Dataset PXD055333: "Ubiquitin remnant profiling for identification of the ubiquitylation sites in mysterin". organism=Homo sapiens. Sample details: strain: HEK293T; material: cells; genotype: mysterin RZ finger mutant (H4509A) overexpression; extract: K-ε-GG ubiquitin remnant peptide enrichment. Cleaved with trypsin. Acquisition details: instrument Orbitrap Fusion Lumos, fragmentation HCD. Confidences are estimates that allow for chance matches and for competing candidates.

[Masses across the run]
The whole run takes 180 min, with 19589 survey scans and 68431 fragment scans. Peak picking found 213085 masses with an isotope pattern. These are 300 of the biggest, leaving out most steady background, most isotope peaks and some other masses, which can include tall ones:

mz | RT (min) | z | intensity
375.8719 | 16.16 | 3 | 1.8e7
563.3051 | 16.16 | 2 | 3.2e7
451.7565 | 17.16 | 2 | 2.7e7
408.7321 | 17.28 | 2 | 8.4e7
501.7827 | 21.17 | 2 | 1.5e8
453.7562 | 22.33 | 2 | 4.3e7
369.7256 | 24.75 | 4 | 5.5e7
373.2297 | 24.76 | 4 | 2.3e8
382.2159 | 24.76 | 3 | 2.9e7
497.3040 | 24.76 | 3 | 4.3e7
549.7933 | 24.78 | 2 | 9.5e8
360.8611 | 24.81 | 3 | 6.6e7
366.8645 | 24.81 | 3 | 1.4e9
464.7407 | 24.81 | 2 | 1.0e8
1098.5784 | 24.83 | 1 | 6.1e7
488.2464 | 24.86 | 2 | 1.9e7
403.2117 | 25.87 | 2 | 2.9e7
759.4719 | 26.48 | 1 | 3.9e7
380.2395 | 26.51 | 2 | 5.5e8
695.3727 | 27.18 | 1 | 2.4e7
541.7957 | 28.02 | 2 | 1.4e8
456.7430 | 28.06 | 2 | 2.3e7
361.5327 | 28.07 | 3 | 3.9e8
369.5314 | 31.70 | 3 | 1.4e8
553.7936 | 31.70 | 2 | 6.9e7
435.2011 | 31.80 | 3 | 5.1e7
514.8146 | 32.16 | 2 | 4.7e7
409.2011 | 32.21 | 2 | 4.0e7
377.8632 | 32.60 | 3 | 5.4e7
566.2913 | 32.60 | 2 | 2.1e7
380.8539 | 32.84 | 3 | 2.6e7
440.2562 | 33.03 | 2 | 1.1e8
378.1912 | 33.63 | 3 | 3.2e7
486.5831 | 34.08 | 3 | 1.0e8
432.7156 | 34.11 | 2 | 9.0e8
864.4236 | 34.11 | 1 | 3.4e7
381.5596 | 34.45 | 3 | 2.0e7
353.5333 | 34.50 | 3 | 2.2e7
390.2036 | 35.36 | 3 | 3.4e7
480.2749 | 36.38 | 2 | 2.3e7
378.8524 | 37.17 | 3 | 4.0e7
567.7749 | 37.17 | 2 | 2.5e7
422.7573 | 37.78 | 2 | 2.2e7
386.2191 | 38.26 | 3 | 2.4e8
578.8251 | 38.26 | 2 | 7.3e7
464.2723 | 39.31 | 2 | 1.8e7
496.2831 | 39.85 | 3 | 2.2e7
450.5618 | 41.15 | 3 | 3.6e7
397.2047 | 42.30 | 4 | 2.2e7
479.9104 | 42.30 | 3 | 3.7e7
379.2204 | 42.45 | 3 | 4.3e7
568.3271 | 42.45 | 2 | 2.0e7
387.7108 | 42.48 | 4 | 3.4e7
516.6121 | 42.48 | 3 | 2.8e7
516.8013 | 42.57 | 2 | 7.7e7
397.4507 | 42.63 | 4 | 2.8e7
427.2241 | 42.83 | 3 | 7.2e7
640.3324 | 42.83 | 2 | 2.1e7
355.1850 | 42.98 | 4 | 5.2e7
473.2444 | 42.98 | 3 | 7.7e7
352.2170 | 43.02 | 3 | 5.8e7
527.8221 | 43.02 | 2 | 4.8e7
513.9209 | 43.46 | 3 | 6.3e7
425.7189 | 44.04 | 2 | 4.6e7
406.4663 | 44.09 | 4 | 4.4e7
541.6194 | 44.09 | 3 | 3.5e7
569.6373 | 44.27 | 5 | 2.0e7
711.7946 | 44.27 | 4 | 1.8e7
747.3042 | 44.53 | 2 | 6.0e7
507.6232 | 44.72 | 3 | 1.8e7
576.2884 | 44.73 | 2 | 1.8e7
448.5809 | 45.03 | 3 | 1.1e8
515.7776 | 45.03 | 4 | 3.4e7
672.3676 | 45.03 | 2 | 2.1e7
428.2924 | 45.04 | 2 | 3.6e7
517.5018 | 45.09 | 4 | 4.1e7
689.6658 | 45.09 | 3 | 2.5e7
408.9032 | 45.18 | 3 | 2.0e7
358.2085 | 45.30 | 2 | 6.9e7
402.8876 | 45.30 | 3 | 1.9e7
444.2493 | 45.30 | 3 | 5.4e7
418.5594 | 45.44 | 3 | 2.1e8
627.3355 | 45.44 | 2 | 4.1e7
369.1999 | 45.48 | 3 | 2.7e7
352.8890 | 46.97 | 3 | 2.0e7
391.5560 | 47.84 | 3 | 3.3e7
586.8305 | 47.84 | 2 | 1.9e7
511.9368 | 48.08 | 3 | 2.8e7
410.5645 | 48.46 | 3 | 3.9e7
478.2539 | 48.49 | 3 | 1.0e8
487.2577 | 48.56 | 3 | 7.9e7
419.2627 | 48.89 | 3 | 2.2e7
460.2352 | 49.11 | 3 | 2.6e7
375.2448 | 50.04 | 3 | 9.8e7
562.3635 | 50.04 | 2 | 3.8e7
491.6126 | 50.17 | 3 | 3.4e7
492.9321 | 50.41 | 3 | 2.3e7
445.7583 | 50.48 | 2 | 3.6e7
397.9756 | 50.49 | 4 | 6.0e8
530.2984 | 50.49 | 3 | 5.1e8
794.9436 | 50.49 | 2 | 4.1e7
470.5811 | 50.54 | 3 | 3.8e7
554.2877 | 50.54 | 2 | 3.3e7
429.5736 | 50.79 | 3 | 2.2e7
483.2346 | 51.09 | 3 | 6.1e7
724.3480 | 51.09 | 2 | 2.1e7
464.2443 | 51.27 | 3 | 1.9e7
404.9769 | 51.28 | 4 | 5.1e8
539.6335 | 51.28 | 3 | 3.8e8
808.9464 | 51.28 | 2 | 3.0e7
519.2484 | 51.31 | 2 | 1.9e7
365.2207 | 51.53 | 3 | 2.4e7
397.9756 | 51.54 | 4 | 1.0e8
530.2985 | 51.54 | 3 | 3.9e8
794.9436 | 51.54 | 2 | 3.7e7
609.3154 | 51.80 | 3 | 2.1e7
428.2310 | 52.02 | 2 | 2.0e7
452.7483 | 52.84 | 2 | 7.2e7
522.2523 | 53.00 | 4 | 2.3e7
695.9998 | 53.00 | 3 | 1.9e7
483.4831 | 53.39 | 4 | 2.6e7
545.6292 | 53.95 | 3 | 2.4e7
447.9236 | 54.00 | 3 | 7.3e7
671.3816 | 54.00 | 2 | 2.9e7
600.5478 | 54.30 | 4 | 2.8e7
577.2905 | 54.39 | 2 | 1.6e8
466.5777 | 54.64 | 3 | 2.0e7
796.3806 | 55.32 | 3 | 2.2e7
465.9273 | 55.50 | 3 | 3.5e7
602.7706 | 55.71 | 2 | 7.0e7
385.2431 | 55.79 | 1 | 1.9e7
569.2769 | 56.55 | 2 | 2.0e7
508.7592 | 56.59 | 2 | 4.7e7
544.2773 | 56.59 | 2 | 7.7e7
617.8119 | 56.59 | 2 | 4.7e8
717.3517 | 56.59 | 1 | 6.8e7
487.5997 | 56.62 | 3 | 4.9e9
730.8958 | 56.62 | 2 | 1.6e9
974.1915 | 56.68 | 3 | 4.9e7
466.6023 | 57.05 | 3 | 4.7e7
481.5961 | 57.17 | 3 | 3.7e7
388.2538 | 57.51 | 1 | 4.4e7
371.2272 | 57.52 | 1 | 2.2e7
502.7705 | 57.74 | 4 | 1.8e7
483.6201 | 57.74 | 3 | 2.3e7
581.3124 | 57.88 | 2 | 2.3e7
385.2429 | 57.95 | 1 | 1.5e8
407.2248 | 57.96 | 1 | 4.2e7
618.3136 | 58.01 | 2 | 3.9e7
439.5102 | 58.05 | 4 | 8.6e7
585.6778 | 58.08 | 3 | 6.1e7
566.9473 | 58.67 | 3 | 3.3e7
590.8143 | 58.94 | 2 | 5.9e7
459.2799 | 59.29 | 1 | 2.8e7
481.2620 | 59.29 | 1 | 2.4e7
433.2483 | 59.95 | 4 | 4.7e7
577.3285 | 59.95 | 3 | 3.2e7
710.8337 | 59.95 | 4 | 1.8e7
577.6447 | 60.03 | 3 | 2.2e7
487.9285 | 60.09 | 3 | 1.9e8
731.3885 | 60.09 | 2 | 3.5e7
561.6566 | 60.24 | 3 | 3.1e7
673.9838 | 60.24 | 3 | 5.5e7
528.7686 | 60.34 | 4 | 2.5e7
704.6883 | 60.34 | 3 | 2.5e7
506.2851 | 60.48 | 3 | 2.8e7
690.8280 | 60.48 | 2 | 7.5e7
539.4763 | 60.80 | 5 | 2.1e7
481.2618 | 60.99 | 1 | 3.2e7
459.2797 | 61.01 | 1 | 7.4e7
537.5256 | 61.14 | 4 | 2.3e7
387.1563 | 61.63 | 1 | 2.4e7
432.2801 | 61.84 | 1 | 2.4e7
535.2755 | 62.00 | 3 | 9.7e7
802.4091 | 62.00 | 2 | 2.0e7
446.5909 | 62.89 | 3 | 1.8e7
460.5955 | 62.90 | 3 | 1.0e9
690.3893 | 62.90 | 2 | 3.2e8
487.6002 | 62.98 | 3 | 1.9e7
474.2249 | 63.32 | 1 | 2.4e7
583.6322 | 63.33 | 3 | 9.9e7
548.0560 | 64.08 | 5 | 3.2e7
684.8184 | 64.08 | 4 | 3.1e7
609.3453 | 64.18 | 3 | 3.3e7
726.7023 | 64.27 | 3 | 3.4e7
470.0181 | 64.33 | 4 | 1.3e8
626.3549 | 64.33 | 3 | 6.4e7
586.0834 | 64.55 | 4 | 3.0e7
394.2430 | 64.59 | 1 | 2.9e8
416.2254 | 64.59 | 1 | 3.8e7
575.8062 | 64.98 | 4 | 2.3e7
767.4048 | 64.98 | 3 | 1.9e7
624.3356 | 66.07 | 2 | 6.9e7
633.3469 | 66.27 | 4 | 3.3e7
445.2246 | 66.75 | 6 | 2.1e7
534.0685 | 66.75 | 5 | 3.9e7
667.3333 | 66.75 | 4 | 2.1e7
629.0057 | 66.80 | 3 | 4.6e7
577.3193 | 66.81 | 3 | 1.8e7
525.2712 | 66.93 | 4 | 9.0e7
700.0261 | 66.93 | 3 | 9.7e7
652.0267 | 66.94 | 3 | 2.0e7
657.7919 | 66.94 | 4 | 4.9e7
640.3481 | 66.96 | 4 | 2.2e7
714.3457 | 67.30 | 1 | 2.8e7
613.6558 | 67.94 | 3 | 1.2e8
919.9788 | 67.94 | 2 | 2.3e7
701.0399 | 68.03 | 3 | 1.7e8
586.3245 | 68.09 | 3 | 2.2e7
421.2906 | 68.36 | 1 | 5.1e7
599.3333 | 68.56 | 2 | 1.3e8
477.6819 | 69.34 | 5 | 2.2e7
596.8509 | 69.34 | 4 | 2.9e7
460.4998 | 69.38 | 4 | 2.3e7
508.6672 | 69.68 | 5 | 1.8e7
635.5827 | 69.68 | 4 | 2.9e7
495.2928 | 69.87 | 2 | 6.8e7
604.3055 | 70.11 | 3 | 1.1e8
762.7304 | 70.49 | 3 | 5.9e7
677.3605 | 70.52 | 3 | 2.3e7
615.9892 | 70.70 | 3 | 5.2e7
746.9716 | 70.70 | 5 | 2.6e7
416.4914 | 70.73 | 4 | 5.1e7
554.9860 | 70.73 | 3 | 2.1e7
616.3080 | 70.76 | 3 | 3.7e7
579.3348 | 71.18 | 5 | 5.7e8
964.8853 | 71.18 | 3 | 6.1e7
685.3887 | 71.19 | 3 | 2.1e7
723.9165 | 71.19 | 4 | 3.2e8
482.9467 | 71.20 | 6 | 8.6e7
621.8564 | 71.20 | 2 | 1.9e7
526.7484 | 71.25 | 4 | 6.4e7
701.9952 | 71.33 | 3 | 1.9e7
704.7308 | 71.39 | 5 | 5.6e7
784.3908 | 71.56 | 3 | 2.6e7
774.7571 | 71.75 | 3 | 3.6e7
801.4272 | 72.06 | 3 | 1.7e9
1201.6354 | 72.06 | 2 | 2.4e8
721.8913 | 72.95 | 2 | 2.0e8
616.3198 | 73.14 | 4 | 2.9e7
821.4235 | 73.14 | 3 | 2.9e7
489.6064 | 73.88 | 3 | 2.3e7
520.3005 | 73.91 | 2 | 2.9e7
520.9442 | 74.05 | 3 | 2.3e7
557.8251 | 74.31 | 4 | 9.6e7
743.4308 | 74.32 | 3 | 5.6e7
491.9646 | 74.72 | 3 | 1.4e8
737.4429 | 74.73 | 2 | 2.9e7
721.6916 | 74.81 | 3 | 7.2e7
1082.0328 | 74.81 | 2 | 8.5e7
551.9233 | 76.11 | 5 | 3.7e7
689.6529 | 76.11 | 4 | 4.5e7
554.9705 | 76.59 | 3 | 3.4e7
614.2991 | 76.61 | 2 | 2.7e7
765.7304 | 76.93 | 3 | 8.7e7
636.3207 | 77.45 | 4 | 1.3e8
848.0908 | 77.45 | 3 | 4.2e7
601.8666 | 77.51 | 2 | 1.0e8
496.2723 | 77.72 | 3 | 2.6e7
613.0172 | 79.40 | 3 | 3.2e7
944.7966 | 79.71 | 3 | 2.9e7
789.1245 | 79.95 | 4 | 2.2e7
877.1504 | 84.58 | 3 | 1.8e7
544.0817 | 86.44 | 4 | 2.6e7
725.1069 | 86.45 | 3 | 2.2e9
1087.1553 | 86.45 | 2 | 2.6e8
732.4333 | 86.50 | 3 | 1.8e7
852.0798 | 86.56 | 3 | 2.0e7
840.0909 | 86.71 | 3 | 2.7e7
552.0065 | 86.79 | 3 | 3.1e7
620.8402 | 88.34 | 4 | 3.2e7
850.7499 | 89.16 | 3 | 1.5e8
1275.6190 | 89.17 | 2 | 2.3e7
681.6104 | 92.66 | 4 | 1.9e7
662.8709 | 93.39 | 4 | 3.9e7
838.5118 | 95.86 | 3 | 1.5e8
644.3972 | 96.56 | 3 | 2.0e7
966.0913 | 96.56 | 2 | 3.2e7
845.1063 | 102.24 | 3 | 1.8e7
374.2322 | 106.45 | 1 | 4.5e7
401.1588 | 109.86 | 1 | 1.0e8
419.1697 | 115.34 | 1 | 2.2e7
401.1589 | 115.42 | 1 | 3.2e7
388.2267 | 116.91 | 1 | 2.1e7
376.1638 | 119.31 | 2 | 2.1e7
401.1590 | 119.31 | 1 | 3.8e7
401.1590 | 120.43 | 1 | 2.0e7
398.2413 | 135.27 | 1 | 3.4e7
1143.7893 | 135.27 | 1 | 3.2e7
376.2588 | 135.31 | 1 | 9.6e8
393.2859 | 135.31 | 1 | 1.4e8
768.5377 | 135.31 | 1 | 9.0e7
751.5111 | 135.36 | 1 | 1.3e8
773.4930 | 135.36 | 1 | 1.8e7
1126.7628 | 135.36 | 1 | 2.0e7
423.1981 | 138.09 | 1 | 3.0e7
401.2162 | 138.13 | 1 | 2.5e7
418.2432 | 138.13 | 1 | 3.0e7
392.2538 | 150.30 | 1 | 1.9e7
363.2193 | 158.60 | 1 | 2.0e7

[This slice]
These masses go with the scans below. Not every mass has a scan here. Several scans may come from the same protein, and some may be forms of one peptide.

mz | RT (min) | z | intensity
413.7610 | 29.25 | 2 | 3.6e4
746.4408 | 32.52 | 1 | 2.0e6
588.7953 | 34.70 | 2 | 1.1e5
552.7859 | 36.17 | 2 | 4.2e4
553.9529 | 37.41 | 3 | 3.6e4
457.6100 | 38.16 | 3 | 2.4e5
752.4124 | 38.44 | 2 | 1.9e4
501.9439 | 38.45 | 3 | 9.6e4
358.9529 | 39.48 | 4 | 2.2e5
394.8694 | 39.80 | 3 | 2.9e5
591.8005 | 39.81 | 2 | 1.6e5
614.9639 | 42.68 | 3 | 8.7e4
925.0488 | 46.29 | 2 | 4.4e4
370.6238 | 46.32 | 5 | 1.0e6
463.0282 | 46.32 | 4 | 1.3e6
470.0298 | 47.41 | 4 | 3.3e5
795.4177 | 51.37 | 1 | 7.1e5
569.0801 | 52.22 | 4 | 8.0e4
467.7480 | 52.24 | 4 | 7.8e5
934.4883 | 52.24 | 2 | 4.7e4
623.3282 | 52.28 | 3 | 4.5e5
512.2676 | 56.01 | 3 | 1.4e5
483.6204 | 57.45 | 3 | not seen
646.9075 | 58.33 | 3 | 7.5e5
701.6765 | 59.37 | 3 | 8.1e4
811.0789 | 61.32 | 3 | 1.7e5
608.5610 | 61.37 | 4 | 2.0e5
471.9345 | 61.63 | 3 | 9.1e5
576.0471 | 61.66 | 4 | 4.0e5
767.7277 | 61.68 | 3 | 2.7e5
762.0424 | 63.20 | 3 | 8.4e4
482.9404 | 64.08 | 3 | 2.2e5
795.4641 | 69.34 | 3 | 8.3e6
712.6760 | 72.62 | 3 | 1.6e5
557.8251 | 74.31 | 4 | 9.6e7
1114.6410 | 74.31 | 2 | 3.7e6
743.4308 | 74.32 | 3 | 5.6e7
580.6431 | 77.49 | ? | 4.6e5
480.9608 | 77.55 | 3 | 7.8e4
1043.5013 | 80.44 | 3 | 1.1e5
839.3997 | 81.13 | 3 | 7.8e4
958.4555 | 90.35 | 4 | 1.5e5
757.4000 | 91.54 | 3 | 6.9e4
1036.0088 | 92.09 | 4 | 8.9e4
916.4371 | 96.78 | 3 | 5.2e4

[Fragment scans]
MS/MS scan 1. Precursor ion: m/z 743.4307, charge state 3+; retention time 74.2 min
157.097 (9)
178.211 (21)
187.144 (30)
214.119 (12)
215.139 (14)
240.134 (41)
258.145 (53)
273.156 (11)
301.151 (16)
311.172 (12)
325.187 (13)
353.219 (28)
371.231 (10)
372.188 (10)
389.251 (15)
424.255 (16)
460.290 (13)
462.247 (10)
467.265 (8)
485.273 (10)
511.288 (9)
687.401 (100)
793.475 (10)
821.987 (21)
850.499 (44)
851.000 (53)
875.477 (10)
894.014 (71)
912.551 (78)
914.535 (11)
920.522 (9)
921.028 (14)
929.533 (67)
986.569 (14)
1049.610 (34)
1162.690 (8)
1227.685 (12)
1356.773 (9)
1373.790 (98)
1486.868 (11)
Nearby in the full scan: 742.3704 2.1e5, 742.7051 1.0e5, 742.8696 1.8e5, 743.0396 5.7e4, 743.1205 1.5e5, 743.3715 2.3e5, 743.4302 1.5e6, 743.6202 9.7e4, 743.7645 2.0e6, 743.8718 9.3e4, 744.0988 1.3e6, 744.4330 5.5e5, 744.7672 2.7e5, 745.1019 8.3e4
Fragment annotation: y2 +K(+114.04)K (389.251) | y3 +A (460.290) | y7 (912.551) | y8 +H (1049.610) | y9 +I (1162.690) | y11 +PN (1373.790) | y11++ (687.401) | y12 +L (1486.868) | y13++ +V (793.475) | y14++ +G (821.987) | y15++ +G (850.499) | y16++ +S (894.014) | y17++ +A (929.533) | b2 +GV (157.097) | b3 +T (258.145) | b4 +I (371.231) | b19++ (920.522) | y11-NH3 (1356.773) | y17-NH3++ (921.028) | b3-H2O (240.134) | b4-H2O (353.219) | b5-H2O (424.255) | b6-H2O (511.288) | int(TI-CO) (187.144) | int(GGV) (214.119) | int(TI) (215.139) | int(SGGV) (301.151) | int(LPN) (325.187) | int(PNIH) (462.247) | y15++ M+1 (851.000)
First choice: GVTIASGGVLPNIHPELLAK(+114.04)K (99%)

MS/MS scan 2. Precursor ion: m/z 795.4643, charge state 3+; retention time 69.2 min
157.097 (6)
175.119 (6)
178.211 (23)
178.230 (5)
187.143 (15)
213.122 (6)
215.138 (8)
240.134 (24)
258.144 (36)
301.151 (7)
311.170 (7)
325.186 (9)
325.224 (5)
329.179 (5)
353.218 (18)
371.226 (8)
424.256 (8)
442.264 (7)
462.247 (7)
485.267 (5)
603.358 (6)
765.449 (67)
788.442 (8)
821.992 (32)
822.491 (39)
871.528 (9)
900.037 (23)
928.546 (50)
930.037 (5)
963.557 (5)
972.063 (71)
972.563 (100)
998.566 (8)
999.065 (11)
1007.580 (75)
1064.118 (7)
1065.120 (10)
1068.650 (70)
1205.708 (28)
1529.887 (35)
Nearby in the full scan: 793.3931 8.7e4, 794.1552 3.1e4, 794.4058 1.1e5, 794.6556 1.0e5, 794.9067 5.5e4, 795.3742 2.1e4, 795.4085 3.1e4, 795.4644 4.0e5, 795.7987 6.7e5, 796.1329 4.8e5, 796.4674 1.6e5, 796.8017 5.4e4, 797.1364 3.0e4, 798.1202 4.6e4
Relative to scan 1, the neutral mass is about 156.10 Da heavier. Recurring here: that scan's b2, b3 and b4. Shifted by that mass, divided by the ion's charge: scan 1's y7 to 1068.650 (y8 here), y8 to 1205.708 (y9 here), y11 to 1529.887 (y12 here), y11++ to 765.449 (y12++ here), y13++ to 871.528 (y14++ here).
Fragment annotation: y1 +R (175.119) | y8 (1068.650) | y9 +H (1205.708) | y9++ (603.358) | y12 +PNI (1529.887) | y12++ (765.449) | y13++ +L (821.992) | y14++ +V (871.528) | y15++ +G (900.037) | y16++ +G (928.546) | y17++ +S (972.063) | y18++ +A (1007.580) | y19++ +I (1064.118) | b2 +GV (157.097) | b3 +T (258.144) | b4 +I (371.226) | b5 +A (442.264) | y17-NH3++ (963.557) | y18-H2O++ (998.566) | y18-NH3++ (999.065) | b3-H2O (240.134) | b4-H2O (353.218) | b5-H2O (424.256) | int(TI-CO) (187.143) | int(TI) (215.138) | int(SGGV) (301.151) | int(LPN) (325.186) | int(IASG) (329.179) | int(PNIH) (462.247) | y13++ M+1 (822.491) | y17++ M+1 (972.563)
First choice: GVTIASGGVLPNIHPELLAK(+114.04)KR (55%); else GVTIASGGVLPNIHPELLAKK(+114.04)R (45%)

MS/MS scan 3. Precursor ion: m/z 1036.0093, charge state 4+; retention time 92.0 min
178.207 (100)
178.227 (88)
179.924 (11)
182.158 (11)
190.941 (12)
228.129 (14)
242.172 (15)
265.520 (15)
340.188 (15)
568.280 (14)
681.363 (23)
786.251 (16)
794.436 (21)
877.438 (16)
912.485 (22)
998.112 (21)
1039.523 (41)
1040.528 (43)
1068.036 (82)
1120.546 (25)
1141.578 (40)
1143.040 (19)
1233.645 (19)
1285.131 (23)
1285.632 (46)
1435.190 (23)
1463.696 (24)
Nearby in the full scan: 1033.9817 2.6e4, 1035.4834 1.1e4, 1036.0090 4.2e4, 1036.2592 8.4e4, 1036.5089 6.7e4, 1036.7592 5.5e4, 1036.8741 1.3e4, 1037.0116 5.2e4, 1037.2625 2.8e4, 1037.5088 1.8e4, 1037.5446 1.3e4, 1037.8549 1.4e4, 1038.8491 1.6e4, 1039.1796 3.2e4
Fragment annotation: y8 (1120.546) | y9 +I (1233.645) | y18++ (1039.523) | y19++ +G (1068.036) | y20++ +F (1141.578) | y23++ +GTE (1285.131) | b5 (568.280) | b6 +L (681.363) | b7 +L (794.436) | int(PEL) (340.188) | y23++ M+1 (1285.632)
First choice: INNPELLGQYMIDAGTEFGPGTAYGNALIKC(+57.02)GETQK(+114.04)R (65%); else INNPELLGQYMIDAGTEFGPGTAYGNALIK(+114.04)C(+57.02)GETQKR (25%)

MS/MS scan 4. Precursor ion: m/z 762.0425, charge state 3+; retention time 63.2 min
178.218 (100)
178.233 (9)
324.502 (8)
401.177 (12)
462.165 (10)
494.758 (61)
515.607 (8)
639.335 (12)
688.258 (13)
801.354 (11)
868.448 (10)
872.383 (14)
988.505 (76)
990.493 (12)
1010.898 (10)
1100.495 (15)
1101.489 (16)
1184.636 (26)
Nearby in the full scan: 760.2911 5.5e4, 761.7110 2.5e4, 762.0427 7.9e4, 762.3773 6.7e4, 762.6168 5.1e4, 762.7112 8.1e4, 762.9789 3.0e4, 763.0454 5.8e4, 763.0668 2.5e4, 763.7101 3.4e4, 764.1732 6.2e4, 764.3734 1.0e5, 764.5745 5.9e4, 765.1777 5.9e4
Fragment annotation: y8 (988.505) | y8++ (494.758) | y10 +PV (1184.636) | b5 (462.165) | b7 +PE (688.258) | b8 +L (801.354) | b9 +A (872.383) | b11 +LD (1100.495) | int(PELALD) (639.335) | b11 M+1 (1101.489)
First choice: M(+15.99)GGEAPELALDPVPQDASTK(+114.04)K (90%)

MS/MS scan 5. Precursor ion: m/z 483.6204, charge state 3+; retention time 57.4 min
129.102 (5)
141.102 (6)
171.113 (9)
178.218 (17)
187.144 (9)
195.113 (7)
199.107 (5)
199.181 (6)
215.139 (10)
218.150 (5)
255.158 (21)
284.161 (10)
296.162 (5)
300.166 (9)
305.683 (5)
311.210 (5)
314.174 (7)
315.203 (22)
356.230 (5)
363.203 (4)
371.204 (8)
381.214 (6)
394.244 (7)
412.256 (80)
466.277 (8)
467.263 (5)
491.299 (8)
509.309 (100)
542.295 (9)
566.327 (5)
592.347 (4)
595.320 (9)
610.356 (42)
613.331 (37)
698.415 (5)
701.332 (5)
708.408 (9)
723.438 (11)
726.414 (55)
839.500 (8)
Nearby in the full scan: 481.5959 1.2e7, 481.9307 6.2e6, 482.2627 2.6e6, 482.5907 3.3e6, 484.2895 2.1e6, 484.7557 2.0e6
Fragment annotation: y2 +AK (218.150) | y3 +P (315.203) | y4 +P (412.256) | y5 +P (509.309) | y5++ (255.158) | y6 +T (610.356) | y6++ (305.683) | y7 +I (723.438) | b2 +GK(+114.04) (300.166) | b4 +LE (542.295) | b5 +A (613.331) | b6 +I (726.414) | b7 +I (839.500) | y1-H2O (129.102) | y4-H2O (394.244) | y6-H2O (592.347) | b5-H2O (595.320) | b6-H2O (708.408) | a6 (698.415) | int(TP-CO) (171.113) | int(IT-CO) (187.144) | int(PP) (195.113) | int(TP) (199.107) | int(IT) (215.139) | int(TPP) (296.162) | int(LEA) (314.174) | int(K(+114.04)L) (356.230) | int(PPPA) (363.203)
First choice: GK(+114.04)LEAIITPPPAK (99%)

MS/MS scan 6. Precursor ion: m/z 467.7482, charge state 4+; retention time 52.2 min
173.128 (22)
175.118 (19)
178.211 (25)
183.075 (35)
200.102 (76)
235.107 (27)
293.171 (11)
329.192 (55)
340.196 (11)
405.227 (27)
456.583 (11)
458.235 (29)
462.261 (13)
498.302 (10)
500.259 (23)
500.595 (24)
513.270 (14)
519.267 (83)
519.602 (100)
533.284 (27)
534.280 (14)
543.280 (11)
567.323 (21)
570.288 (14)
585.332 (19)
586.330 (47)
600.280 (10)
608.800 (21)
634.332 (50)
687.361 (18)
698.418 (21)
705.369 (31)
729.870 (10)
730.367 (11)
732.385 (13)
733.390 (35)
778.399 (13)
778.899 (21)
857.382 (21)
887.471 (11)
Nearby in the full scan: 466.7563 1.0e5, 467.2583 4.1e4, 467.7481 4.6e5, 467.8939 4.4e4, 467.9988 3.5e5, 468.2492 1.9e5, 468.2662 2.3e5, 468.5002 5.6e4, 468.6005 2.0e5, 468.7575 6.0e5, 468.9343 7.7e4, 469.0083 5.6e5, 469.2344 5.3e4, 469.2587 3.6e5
Fragment annotation: y1 +R (175.118) | y3 +PG (329.192) | y4 +E (458.235) | y5 +K (586.330) | y9++ (543.280) | y10++ +M (608.800) | y11++ +K(+114.04) (729.870) | y12++ +P (778.399) | y12+++ (519.267) | b2 +AQ (200.102) | y9-H2O++ (534.280) | b2-NH3 (183.075) | int(PK(+114.04)) (340.196) | int(PK(+114.04)ME) (600.280) | int(PK(+114.04)MEQE) (857.382) | y12+++ M+1 (519.602) | y11++ M+1 (730.367) | y12++ M+1 (778.899)
First choice: AQIPK(+114.04)MEQELKEPGR (99%)

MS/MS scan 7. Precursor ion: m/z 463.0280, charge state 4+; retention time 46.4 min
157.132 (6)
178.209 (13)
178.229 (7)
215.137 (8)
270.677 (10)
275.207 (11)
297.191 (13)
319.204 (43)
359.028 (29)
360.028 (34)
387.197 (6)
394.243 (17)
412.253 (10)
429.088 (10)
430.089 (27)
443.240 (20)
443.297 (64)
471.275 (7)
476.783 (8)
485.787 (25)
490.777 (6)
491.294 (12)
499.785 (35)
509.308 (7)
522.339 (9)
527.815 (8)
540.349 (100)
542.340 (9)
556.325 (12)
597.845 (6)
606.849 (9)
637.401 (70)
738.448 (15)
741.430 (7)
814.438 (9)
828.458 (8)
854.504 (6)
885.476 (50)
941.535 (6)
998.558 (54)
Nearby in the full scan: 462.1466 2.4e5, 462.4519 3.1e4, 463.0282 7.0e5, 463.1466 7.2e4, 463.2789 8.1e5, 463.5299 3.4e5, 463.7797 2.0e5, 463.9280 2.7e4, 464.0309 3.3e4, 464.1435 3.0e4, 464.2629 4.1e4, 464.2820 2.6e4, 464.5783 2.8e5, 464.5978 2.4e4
Fragment annotation: y2 +KK (275.207) | y4 +PA (443.297) | y5 +P (540.349) | y5++ (270.677) | y6 +P (637.401) | y6++ (319.204) | y7 +T (738.448) | b3 +GSK(+114.04) (387.197) | b7 (814.438) | b8 +A (885.476) | b8++ (443.240) | b9 +I (998.558) | b9++ (499.785) | b10++ +I (556.325) | b11++ +T (606.849) | b9-H2O++ (490.777) | b11-H2O++ (597.845) | int(IT) (215.137) | int(PAK) (297.191) | int(PPAK) (394.243) | int(PPPAK) (491.294)
First choice: GSK(+114.04)GKLEAIITPPPAKK (85%); else GSKGK(+114.04)LEAIITPPPAKK (10%)

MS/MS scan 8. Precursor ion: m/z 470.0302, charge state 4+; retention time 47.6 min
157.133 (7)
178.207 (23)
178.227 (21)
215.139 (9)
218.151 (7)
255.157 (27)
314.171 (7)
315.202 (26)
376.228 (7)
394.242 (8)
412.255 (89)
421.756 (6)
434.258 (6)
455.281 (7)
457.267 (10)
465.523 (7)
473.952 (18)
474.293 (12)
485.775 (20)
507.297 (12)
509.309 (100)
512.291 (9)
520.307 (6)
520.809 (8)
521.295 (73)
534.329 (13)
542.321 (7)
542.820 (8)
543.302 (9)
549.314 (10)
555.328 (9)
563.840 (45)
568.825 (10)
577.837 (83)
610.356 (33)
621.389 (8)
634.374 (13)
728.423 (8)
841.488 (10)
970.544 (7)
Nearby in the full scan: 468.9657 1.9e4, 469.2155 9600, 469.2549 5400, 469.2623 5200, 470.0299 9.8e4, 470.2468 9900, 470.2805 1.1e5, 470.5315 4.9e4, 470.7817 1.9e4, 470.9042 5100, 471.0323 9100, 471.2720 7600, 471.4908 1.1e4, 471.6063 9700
Against scan 5, the neutral mass is about 428.25 Da heavier. The peaks in common include scan 5's y2, y3, y4, y5, y5++ and y6. Moved by the same mass: that scan's b2 to 728.423 (b6 here), b4 to 970.544 (b8 here).
Fragment annotation: y2 +AK (218.151) | y3 +P (315.202) | y4 +P (412.255) | y5 +P (509.309) | y5++ (255.157) | y6 +T (610.356) | y15+++ (555.328) | b4 (543.302) | b6 +GK (728.423) | b7 +L (841.488) | b8 +E (970.544) | b8++ (485.775) | b9++ +A (521.295) | b10++ +I (577.837) | b11++ +I (634.374) | y4-H2O (394.242) | b9-H2O++ (512.291) | b10-H2O++ (568.825) | parent-H2O++++ (465.523) | int(IT) (215.139) | int(LEA) (314.171)
First choice: RGSK(+114.04)GKLEAIITPPPAK (85%); else RGSKGK(+114.04)LEAIITPPPAK (15%)

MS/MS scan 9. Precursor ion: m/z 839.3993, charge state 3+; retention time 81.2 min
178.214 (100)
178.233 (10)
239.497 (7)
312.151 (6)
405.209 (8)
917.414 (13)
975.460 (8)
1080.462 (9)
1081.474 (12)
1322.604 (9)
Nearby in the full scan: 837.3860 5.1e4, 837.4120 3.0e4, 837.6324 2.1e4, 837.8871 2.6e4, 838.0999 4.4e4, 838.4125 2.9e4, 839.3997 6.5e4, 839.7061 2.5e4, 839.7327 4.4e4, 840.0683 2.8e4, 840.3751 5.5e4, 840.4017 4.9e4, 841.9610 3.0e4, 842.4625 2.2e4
Fragment annotation: y3 +TER (405.209) | y7 (917.414) | y8 +Y (1080.462) | y9 +K(+114.04) (1322.604)
First choice: TM(+15.99)GVMFTPLTVK(+114.04)YAYYDTER (30%); else TMGVM(+15.99)FTPLTVK(+114.04)YAYYDTER (30%)

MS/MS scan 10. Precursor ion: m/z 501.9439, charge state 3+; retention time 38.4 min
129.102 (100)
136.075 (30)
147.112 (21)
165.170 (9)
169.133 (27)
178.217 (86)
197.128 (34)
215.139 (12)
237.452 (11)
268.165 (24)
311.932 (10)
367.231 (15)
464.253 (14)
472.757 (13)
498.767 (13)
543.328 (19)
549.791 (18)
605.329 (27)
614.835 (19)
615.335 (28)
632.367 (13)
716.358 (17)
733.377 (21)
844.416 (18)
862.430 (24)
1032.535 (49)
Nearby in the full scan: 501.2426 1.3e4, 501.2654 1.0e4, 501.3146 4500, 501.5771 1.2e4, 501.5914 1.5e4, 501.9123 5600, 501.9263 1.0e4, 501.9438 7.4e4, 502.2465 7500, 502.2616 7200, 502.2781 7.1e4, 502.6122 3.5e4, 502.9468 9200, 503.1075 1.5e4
Fragment annotation: y1 +K (147.112) | y4 +K(+114.04)ES (605.329) | y5 +Q (733.377) | y6 +E (862.430) | y8 +AV (1032.535) | y10++ +PV (614.835) | b5 (543.328) | y1-H2O (129.102) | y5-NH3 (716.358) | y6-H2O (844.416) | int(PVA) (268.165) | y10++ M+1 (615.335)
First choice: FKPVAVEQK(+114.04)ESK (99%)

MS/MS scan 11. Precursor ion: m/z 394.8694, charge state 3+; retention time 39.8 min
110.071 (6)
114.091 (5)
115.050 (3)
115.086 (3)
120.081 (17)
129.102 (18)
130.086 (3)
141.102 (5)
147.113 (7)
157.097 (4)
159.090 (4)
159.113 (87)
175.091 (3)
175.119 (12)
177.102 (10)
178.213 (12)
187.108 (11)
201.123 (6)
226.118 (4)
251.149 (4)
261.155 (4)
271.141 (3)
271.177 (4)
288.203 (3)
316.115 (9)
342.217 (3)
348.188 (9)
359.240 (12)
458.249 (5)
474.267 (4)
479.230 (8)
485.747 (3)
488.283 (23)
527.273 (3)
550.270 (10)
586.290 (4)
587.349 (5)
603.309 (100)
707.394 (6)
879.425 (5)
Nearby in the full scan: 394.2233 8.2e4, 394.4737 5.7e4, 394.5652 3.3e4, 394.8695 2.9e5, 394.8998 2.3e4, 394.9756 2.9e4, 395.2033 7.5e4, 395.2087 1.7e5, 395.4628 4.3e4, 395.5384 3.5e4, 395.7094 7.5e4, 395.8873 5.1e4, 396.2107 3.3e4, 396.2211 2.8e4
Fragment annotation: y1 +K (147.113) | y2 +N (261.155) | y3 +S (348.188) | y4 +M (479.230) | y5 +A (550.270) | y7 +SK(+114.04) (879.425) | b2 +VG (157.097) | y1-NH3 (130.086) | a2 (129.102) | immonium F (120.081)
First choice: VGFSK(+114.04)AMSNK (99%)

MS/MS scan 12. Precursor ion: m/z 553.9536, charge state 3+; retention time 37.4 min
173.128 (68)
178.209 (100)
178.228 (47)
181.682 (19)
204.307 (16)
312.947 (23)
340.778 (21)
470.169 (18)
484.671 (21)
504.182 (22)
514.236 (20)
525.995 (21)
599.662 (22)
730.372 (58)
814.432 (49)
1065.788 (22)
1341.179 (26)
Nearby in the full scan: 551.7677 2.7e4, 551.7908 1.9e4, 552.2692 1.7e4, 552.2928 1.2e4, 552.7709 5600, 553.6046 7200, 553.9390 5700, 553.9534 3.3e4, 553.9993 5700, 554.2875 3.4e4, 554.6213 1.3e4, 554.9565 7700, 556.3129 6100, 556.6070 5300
Fragment annotation: y5 (814.432) | y11++ (730.372) | a2 (173.128)
First choice: SISSDEVKPHYK(+114.04)R (60%)

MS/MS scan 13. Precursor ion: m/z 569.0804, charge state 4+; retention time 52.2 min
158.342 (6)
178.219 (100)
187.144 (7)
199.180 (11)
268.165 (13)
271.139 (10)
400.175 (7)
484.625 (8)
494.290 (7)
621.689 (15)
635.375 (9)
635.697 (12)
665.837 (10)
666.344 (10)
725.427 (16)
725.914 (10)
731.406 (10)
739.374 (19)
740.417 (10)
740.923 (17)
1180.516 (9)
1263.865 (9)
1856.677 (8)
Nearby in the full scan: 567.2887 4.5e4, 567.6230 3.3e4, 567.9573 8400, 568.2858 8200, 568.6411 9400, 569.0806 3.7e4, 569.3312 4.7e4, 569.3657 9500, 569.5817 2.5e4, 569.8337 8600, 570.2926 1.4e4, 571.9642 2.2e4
Fragment annotation: no assignments
First choice: unknown

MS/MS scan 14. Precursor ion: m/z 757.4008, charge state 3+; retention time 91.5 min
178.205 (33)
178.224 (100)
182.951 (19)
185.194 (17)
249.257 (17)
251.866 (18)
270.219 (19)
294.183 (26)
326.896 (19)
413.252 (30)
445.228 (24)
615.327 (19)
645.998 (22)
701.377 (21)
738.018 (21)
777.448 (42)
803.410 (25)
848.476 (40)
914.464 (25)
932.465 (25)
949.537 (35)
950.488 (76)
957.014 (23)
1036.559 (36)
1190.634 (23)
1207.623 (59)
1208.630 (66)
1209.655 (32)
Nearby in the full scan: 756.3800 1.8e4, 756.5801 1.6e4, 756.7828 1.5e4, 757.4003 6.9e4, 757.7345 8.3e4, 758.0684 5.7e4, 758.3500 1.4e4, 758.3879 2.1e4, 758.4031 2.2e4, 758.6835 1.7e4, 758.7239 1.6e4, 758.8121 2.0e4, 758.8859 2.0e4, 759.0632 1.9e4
Fragment annotation: y2 +FK (294.183) | y6 (777.448) | y7 +A (848.476) | y8 +T (949.537) | y9 +S (1036.559) | y11 +GN (1207.623) | b3 +GLK(+114.04) (413.252) | b5 +MA (615.327) | b7 +ST (803.410) | b8 +F (950.488) | b17++ (932.465) | y11 M+1 (1208.630)
First choice: GLK(+114.04)MASTFIGNSTAIQELFK (99%)

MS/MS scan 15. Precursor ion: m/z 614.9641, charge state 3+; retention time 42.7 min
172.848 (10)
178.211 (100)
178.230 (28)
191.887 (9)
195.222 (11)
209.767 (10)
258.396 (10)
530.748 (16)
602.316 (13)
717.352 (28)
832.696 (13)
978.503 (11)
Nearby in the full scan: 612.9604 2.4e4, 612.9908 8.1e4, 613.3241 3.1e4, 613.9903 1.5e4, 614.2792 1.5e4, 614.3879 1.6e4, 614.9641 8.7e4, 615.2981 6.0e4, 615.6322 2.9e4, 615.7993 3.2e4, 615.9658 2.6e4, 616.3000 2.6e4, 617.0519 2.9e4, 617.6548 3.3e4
Fragment annotation: y5 (602.316) | y6 +D (717.352)
First choice: HVK(+114.04)TGC(+57.02)ETVDAVQER (60%)

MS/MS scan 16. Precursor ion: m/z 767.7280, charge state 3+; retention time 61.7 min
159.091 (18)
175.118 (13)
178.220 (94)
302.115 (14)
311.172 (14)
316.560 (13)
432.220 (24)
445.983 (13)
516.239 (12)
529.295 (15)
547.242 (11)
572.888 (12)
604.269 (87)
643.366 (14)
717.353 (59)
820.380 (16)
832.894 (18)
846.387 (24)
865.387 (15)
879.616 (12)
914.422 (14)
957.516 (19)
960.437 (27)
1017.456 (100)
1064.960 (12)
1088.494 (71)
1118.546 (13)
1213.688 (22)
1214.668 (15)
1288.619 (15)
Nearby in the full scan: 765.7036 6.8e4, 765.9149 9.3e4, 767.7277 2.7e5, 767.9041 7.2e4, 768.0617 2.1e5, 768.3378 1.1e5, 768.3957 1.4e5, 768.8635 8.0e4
Fragment annotation: y1 +R (175.118) | y4 +EGA (432.220) | y5 +D (547.242) | y6 +G (604.269) | y7 +L (717.353) | y8 +E (846.387) | y9 +N (960.437) | y10 +G (1017.456) | y11 +A (1088.494) | y13 +SL (1288.619) | b5 (529.295) | b10 (1213.688) | b3-H2O (311.172)
First choice: AKESLK(+114.04)ELSLAGNELGDEGAR (95%)

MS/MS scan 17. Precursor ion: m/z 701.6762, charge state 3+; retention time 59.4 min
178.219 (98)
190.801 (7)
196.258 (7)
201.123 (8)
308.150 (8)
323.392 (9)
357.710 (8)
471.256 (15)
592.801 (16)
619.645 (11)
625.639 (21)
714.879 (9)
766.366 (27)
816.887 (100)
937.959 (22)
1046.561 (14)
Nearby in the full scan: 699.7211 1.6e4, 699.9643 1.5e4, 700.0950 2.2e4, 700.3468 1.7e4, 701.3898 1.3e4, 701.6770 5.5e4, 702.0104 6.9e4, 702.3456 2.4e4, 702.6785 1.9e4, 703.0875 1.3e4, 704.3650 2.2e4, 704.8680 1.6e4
Fragment annotation: y10++ (592.801) | y13++ +MTD (766.366) | y14++ +T (816.887) | y15++ +K(+114.04) (937.959) | y15+++ (625.639) | b3 +DLK(+114.04) (471.256) | a2 (201.123)
First choice: DLK(+114.04)TMTDVVGNPEEERR (90%)

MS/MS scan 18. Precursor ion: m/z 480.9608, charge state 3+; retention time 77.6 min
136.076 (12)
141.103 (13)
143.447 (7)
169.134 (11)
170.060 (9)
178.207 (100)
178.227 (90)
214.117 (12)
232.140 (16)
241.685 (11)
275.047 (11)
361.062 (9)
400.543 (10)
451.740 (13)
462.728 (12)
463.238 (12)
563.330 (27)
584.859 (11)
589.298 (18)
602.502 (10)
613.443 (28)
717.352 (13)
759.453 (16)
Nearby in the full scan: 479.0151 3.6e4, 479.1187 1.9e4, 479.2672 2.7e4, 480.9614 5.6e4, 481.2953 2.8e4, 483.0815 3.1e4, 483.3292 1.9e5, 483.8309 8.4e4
Fragment annotation: y2 +GR (232.140) | y5 +FAL (563.330) | y7 +PV (759.453)
First choice: GGK(+114.04)VLIPVFALGR (90%)

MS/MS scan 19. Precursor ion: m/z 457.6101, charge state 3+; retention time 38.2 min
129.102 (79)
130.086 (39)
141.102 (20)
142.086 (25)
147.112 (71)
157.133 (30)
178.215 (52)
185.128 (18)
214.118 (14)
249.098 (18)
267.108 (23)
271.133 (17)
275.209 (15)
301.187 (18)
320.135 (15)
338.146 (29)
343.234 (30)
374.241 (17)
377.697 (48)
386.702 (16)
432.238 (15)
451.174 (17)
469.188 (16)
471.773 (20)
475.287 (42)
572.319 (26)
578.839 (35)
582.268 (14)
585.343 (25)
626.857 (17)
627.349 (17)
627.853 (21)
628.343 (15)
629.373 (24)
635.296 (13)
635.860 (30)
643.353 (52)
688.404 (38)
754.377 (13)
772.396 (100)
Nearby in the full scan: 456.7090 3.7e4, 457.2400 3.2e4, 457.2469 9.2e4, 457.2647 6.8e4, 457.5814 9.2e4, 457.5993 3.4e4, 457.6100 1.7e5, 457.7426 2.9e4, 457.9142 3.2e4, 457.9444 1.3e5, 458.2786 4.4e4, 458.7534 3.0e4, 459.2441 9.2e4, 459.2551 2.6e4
Fragment annotation: y1 +K (147.112) | y3 +PV (343.234) | y6 +PFT (688.404) | y10++ (629.373) | b2 +LA (185.128) | y1-H2O (129.102) | y1-NH3 (130.086) | y9-NH3++ (585.343) | a2 (157.133)
First choice: LAQKK(+114.04)PFTPVK (65%); else LAQK(+114.04)KPFTPVK (35%)

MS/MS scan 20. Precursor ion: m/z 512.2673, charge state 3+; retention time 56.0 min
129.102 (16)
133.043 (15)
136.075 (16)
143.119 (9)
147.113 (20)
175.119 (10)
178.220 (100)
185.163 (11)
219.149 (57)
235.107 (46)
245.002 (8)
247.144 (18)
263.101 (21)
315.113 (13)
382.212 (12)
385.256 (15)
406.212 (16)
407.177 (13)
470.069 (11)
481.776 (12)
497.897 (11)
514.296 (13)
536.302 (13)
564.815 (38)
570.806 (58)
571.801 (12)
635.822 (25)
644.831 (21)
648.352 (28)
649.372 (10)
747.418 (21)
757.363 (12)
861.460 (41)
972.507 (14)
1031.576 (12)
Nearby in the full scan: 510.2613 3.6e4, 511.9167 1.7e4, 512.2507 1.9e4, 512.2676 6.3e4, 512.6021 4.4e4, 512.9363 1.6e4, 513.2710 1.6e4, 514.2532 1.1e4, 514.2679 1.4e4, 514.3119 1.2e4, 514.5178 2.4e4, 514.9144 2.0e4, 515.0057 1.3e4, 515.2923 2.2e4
Fragment annotation: y1 +K (147.113) | y3 +C(+57.02)V (406.212) | y4 +K(+114.04) (648.352) | y5 +V (747.418) | y6 +N (861.460) | y8 +GI (1031.576) | y9++ +P (564.815) | y10++ +C(+57.02) (644.831) | b2 +FV (247.144) | b3 +C(+57.02) (407.177) | y1-H2O (129.102) | a2 (219.149) | int(C(+57.02)PG) (315.113) | int(PGIN) (382.212) | immonium C(cam) (133.043)
First choice: FVC(+57.02)PGINVK(+114.04)C(+57.02)VK (99%)

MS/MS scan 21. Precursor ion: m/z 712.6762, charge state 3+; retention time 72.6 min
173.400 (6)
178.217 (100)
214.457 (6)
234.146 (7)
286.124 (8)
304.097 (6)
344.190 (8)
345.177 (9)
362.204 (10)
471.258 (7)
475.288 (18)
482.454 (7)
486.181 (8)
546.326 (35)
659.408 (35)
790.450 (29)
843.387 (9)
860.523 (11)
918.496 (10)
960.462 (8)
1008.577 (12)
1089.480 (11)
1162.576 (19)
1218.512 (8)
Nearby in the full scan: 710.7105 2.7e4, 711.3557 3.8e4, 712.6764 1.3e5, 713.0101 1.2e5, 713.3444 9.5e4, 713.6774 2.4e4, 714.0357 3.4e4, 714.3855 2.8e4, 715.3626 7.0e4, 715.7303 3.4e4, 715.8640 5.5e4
Fragment annotation: y2 +SK (234.146) | y3 +Q (362.204) | y4 +I (475.288) | y5 +A (546.326) | y6 +L (659.408) | y7 +M (790.450) | y8 +Q (918.496) | y10 +DE (1162.576) | b3 +GPM (286.124) | b9 (1089.480) | b10 +E (1218.512) | y3-H2O (344.190) | y3-NH3 (345.177) | b5-H2O (486.181) | int(K(+114.04)EV) (471.258)
First choice: GPMSMK(+114.04)EVDEQMLAIQSK (99%)

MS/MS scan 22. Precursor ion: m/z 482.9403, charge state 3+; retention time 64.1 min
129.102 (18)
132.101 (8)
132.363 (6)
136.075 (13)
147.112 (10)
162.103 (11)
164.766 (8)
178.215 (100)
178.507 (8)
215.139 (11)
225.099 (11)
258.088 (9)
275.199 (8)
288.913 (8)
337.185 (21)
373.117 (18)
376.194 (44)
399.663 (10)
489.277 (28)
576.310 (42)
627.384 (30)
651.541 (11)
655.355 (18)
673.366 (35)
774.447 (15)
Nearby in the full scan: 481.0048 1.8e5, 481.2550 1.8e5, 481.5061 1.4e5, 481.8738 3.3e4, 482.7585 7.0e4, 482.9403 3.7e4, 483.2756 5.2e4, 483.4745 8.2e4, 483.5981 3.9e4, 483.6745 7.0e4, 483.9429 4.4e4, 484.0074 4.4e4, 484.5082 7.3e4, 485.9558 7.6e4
Fragment annotation: y4 (376.194) | y5 +I (489.277) | y6 +S (576.310) | y7 +P (673.366) | y7++ (337.185) | b5 (627.384) | b6 +F (774.447) | y7-H2O (655.355)
First choice: LK(+114.04)SIAFPSIGSGR (90%)

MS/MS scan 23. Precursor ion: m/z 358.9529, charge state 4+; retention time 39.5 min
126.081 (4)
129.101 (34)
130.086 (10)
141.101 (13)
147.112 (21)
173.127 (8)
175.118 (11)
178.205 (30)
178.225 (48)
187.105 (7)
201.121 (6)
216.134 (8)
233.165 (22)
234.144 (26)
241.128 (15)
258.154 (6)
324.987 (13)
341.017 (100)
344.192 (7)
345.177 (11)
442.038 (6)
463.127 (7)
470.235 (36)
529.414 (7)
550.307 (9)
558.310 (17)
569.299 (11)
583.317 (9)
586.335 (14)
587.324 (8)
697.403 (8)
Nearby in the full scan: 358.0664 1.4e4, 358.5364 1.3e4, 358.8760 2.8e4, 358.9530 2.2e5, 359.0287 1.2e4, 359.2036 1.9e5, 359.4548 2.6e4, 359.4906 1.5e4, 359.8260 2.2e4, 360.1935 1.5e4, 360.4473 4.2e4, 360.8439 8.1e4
Fragment annotation: no assignments
First choice: no peptide assigned

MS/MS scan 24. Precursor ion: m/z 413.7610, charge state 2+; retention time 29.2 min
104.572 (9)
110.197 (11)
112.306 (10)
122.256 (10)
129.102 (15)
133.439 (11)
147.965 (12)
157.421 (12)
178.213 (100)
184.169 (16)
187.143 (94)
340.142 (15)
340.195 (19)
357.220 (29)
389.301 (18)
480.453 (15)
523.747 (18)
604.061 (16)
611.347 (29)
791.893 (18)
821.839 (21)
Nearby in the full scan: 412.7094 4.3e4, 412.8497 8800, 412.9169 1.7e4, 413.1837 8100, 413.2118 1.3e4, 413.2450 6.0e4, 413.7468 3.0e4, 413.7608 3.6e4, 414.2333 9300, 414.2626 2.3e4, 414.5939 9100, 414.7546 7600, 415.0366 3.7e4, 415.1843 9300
Fragment annotation: no assignments
First choice: none found

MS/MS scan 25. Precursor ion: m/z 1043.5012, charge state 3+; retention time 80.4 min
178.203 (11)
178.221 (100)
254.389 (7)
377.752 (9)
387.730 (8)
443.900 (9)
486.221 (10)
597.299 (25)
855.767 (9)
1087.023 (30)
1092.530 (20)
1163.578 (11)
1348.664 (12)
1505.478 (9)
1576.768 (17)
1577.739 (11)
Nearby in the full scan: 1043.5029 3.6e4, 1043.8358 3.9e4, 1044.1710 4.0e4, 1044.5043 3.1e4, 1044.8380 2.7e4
Fragment annotation: y12 (1092.530) | y13 +A (1163.578) | y15 +NA (1348.664) | y17 +PM (1576.768) | y21++ (1087.023) | int(ELNE) (486.221) | int(PEK(+114.04)Q) (597.299)
First choice: EVELNELEPEK(+114.04)QPMNAASGAAMSLAGAEK (60%)

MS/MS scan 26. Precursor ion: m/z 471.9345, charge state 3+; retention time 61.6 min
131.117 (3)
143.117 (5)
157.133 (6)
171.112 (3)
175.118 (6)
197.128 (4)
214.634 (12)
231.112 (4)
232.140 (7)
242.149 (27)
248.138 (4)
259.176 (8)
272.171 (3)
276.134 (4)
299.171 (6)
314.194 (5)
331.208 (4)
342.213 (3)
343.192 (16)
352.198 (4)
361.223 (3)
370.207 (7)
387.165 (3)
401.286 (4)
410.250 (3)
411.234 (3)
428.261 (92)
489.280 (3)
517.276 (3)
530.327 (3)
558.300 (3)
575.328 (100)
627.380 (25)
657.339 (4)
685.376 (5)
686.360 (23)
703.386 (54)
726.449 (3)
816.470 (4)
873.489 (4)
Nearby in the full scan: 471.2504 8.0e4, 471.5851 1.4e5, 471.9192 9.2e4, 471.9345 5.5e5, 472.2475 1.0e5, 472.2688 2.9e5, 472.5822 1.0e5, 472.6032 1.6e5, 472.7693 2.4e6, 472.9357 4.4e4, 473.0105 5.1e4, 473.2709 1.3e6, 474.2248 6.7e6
Fragment annotation: y1 +R (175.118) | y3 +LI (401.286) | y4 +E (530.327) | y5 +P (627.380) | y5++ (314.194) | y6 +V (726.449) | a2 (157.133)
First choice: ALC(+57.02)TK(+114.04)VPELIR (90%)

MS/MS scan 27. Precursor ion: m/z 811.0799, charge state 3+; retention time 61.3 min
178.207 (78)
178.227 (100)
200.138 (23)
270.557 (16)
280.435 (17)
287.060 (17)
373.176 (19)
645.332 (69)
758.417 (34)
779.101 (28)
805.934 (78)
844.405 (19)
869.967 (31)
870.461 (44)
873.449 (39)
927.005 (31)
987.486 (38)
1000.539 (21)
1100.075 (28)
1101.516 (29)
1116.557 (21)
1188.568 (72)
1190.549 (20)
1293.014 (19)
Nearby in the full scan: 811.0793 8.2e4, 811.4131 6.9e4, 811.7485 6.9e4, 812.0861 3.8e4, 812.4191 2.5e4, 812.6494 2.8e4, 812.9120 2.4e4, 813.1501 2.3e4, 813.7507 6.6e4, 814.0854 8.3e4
Fragment annotation: y6 (645.332) | y7 +I (758.417) | y8 +D (873.449) | y9 +N (987.486) | y10 +N (1101.516) | y11 +S (1188.568) | y19++ (1116.557) | b2 +AK (200.138)
First choice: AKPDFK(+114.04)ELTVSNNDINEAGVR (85%)

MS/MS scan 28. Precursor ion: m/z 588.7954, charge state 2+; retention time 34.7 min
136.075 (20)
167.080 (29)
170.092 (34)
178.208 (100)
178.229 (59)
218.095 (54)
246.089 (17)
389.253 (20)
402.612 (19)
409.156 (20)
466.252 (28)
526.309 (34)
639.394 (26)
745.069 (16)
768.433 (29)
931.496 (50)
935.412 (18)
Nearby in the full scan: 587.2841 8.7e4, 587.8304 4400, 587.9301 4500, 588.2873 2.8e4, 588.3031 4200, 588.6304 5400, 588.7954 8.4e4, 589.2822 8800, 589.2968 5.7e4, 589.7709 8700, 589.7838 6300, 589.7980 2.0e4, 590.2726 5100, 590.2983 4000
Fragment annotation: y2 +K(+114.04)K (389.253) | y3 +H (526.309) | y4 +L (639.394) | y5 +E (768.433) | y6 +Y (931.496) | y6++ (466.252) | b2 +NM (246.089) | b3 +Y (409.156) | a2 (218.095) | immonium Y (136.075)
First choice: NMYELHK(+114.04)K (80%); else NMYELHKK(+114.04) (15%)

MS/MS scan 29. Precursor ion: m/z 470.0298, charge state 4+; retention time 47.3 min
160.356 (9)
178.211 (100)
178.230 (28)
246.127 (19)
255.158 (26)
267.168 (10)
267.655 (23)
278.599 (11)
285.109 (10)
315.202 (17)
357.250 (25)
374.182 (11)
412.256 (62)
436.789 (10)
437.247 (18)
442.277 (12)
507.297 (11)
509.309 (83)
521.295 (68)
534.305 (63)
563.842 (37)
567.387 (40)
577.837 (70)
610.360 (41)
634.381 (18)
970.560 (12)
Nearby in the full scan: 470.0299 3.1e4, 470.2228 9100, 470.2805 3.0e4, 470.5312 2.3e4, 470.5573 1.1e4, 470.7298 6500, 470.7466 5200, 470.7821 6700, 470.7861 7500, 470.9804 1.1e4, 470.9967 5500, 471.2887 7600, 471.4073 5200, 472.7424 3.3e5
Same precursor as scan 8 and at about the same time. A modification may sit on another residue here, which would move the fragments between the two sites. The peaks in common include that scan's b9++, b10++, b11++, y3, y4, y5, y5++ and y6.
Fragment annotation: y3 +PAK (315.202) | y4 +P (412.256) | y5 +P (509.309) | y5++ (255.158) | y6 +T (610.360) | b9++ (521.295) | b10++ +I (577.837) | b11++ +I (634.381)
First choice: RGSKGK(+114.04)LEAIITPPPAK (55%); else RGSK(+114.04)GKLEAIITPPPAK (35%)

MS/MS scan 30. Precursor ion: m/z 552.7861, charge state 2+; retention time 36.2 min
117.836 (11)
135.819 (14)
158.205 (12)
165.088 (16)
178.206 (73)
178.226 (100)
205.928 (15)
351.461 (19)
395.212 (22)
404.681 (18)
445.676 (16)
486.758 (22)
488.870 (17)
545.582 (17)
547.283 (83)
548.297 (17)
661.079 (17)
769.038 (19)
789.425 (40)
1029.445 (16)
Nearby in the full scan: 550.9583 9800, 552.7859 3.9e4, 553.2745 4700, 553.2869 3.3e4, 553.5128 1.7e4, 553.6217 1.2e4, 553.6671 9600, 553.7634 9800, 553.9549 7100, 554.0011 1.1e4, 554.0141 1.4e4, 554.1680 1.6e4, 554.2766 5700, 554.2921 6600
Fragment annotation: y5 (547.283) | y6 +K(+114.04) (789.425) | y6++ (395.212)
First choice: ESVK(+114.04)GSLDR (60%)

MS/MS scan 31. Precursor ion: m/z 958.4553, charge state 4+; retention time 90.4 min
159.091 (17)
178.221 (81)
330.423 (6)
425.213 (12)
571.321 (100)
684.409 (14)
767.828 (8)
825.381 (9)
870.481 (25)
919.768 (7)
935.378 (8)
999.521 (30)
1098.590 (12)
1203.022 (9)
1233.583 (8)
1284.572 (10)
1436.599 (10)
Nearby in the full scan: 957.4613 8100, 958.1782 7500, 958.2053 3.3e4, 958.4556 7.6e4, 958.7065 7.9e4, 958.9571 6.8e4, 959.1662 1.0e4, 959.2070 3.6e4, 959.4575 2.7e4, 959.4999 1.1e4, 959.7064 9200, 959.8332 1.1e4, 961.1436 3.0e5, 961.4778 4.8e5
Fragment annotation: y5 (571.321) | y6 +I (684.409) | y7 +W (870.481) | y8 +E (999.521) | y9 +V (1098.590) | b21-H2O++ (1203.022) | b22-H2O++ (1284.572) | int(PNNV) (425.213) | immonium W (159.091)
First choice: GPM(+15.99)SMK(+114.04)EVDEQMLAIQSKN(+0.98)SSYFVEWIPNNVK (35%); else GPM(+15.99)SMK(+114.04)EVDEQ(+0.98)MLAIQSKNSSYFVEWIPNNVK (10%); else GPM(+15.99)SMK(+114.04)EVDEQMLAIQ(+0.98)SKNSSYFVEWIPNNVK (10%)

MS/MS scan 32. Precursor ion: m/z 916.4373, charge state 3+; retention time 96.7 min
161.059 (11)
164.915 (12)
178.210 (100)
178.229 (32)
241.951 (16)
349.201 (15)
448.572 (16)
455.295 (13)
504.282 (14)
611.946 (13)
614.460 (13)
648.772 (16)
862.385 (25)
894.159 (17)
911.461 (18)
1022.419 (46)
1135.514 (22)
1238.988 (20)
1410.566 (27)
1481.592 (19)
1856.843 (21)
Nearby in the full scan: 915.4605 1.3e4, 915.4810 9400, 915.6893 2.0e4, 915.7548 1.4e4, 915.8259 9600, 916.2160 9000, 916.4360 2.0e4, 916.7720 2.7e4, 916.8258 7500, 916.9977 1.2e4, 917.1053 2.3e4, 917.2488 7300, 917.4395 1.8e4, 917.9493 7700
Fragment annotation: y4 (504.282) | y7 +NED (862.385) | y8 +C(+57.02) (1022.419) | y9 +L (1135.514) | y11 +DC(+57.02) (1410.566) | y12 +A (1481.592) | int(K(+114.04)LV) (455.295)
First choice: GDILGEK(+114.04)LVNLADC(+57.02)LC(+57.02)NEDLESR (90%)

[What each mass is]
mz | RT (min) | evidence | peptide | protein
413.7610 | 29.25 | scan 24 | unknown | -
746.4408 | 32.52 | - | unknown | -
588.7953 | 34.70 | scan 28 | NMYELHK(+114.04)K (site uncertain) | EIF3F
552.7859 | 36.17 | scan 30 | ESVK(+114.04)GSLDR (uncertain) | DCUN1D1, if the peptide is right
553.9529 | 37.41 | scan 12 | SISSDEVKPHYK(+114.04)R (uncertain) | LTN1, if the peptide is right
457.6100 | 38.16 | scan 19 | LAQKK(+114.04)PFTPVK (site uncertain) | FARSA
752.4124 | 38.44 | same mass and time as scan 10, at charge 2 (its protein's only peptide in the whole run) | FKPVAVEQK(+114.04)ESK | SKA2 (rests on one peptide)
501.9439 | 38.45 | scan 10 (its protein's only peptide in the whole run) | FKPVAVEQK(+114.04)ESK | SKA2 (rests on one peptide)
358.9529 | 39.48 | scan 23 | unknown | -
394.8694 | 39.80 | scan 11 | VGFSK(+114.04)AMSNK | FARSA
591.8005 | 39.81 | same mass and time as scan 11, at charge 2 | VGFSK(+114.04)AMSNK | FARSA
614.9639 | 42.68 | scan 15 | HVK(+114.04)TGC(+57.02)ETVDAVQER (uncertain) | SUN1, if the peptide is right
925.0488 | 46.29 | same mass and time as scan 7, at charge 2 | GSK(+114.04)GKLEAIITPPPAKK (site uncertain) | MACROH2A1
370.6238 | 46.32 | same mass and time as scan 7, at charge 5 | GSK(+114.04)GKLEAIITPPPAKK (site uncertain) | MACROH2A1
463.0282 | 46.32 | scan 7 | GSK(+114.04)GKLEAIITPPPAKK (site uncertain) | MACROH2A1
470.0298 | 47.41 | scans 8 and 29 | RGSK(+114.04)GKLEAIITPPPAK (site uncertain) | MACROH2A1
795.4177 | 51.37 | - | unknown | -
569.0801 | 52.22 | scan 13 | unknown | -
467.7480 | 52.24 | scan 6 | AQIPK(+114.04)MEQELKEPGR | DCUN1D1
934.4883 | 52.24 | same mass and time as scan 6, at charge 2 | AQIPK(+114.04)MEQELKEPGR | DCUN1D1
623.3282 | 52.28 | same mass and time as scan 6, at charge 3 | AQIPK(+114.04)MEQELKEPGR | DCUN1D1
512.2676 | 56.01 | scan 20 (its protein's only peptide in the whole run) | FVC(+57.02)PGINVK(+114.04)C(+57.02)VK | GMEB1 (rests on one peptide)
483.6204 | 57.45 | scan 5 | GK(+114.04)LEAIITPPPAK | MACROH2A1
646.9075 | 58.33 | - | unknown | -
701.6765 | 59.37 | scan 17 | DLK(+114.04)TMTDVVGNPEEERR | SMARCD1
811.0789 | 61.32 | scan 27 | AKPDFK(+114.04)ELTVSNNDINEAGVR | RNH1
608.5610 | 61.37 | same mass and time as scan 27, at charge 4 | AKPDFK(+114.04)ELTVSNNDINEAGVR | RNH1
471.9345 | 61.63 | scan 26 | ALC(+57.02)TK(+114.04)VPELIR | BAX
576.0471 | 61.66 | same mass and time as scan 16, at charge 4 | AKESLK(+114.04)ELSLAGNELGDEGAR | RNH1
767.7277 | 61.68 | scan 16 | AKESLK(+114.04)ELSLAGNELGDEGAR | RNH1
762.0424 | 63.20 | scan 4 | M(+15.99)GGEAPELALDPVPQDASTK(+114.04)K | BAX
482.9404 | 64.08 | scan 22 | LK(+114.04)SIAFPSIGSGR | MACROH2A1
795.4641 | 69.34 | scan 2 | GVTIASGGVLPNIHPELLAK(+114.04)KR (site uncertain) | MACROH2A1
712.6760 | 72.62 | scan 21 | GPMSMK(+114.04)EVDEQMLAIQSK | TUBB6
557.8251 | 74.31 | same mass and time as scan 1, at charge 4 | GVTIASGGVLPNIHPELLAK(+114.04)K | MACROH2A1
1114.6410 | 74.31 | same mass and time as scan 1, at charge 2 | GVTIASGGVLPNIHPELLAK(+114.04)K | MACROH2A1
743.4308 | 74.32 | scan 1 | GVTIASGGVLPNIHPELLAK(+114.04)K | MACROH2A1
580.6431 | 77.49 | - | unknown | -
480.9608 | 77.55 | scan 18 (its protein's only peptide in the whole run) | GGK(+114.04)VLIPVFALGR | INTS11 (rests on one peptide)
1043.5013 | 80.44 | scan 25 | EVELNELEPEK(+114.04)QPMNAASGAAMSLAGAEK (uncertain) | SLC3A2, if the peptide is right
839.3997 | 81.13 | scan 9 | TM(+15.99)GVMFTPLTVK(+114.04)YAYYDTER (only a guess) | EIF3F, if the peptide is right
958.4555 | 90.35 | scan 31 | GPM(+15.99)SMK(+114.04)EVDEQMLAIQSKN(+0.98)SSYFVEWIPNNVK (only a guess) | TUBB6, if the peptide is right
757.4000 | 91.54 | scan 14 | GLK(+114.04)MASTFIGNSTAIQELFK | TUBB6
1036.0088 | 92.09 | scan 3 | INNPELLGQYMIDAGTEFGPGTAYGNALIKC(+57.02)GETQK(+114.04)R (site uncertain) | SH3GLB1
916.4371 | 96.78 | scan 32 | GDILGEK(+114.04)LVNLADC(+57.02)LC(+57.02)NEDLESR | LTN1

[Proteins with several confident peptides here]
- Scans 1, 2, 5, 7, 8, 22 and 29: 6 peptides of Core histone macro-H2A.1 (MACROH2A1, O75367). These scans cover residues 97-135 and 303-315 of its 369 residues.
- Scans 4 and 26: 2 peptides of Apoptosis regulator BAX (BAX, Q07812). These scans cover residues 38-58 and 124-134 of its 192 residues.
- Scans 11 and 19: 2 peptides of Phenylalanine--tRNA ligase alpha subunit (FARSA, Q9Y285). These scans cover residues 102-111 and 339-349 of its 508 residues.
- Scans 14 and 21: 2 peptides of Tubulin beta-6 chain (TUBB6, Q9BUF5). These scans cover residues 319-336 and 360-379 of its 446 residues. Scan 31 may belong here too.
- Scans 16 and 27: 2 peptides of Ribonuclease inhibitor (RNH1, P13489). These scans cover residues 168-188 and 282-302 of its 461 residues.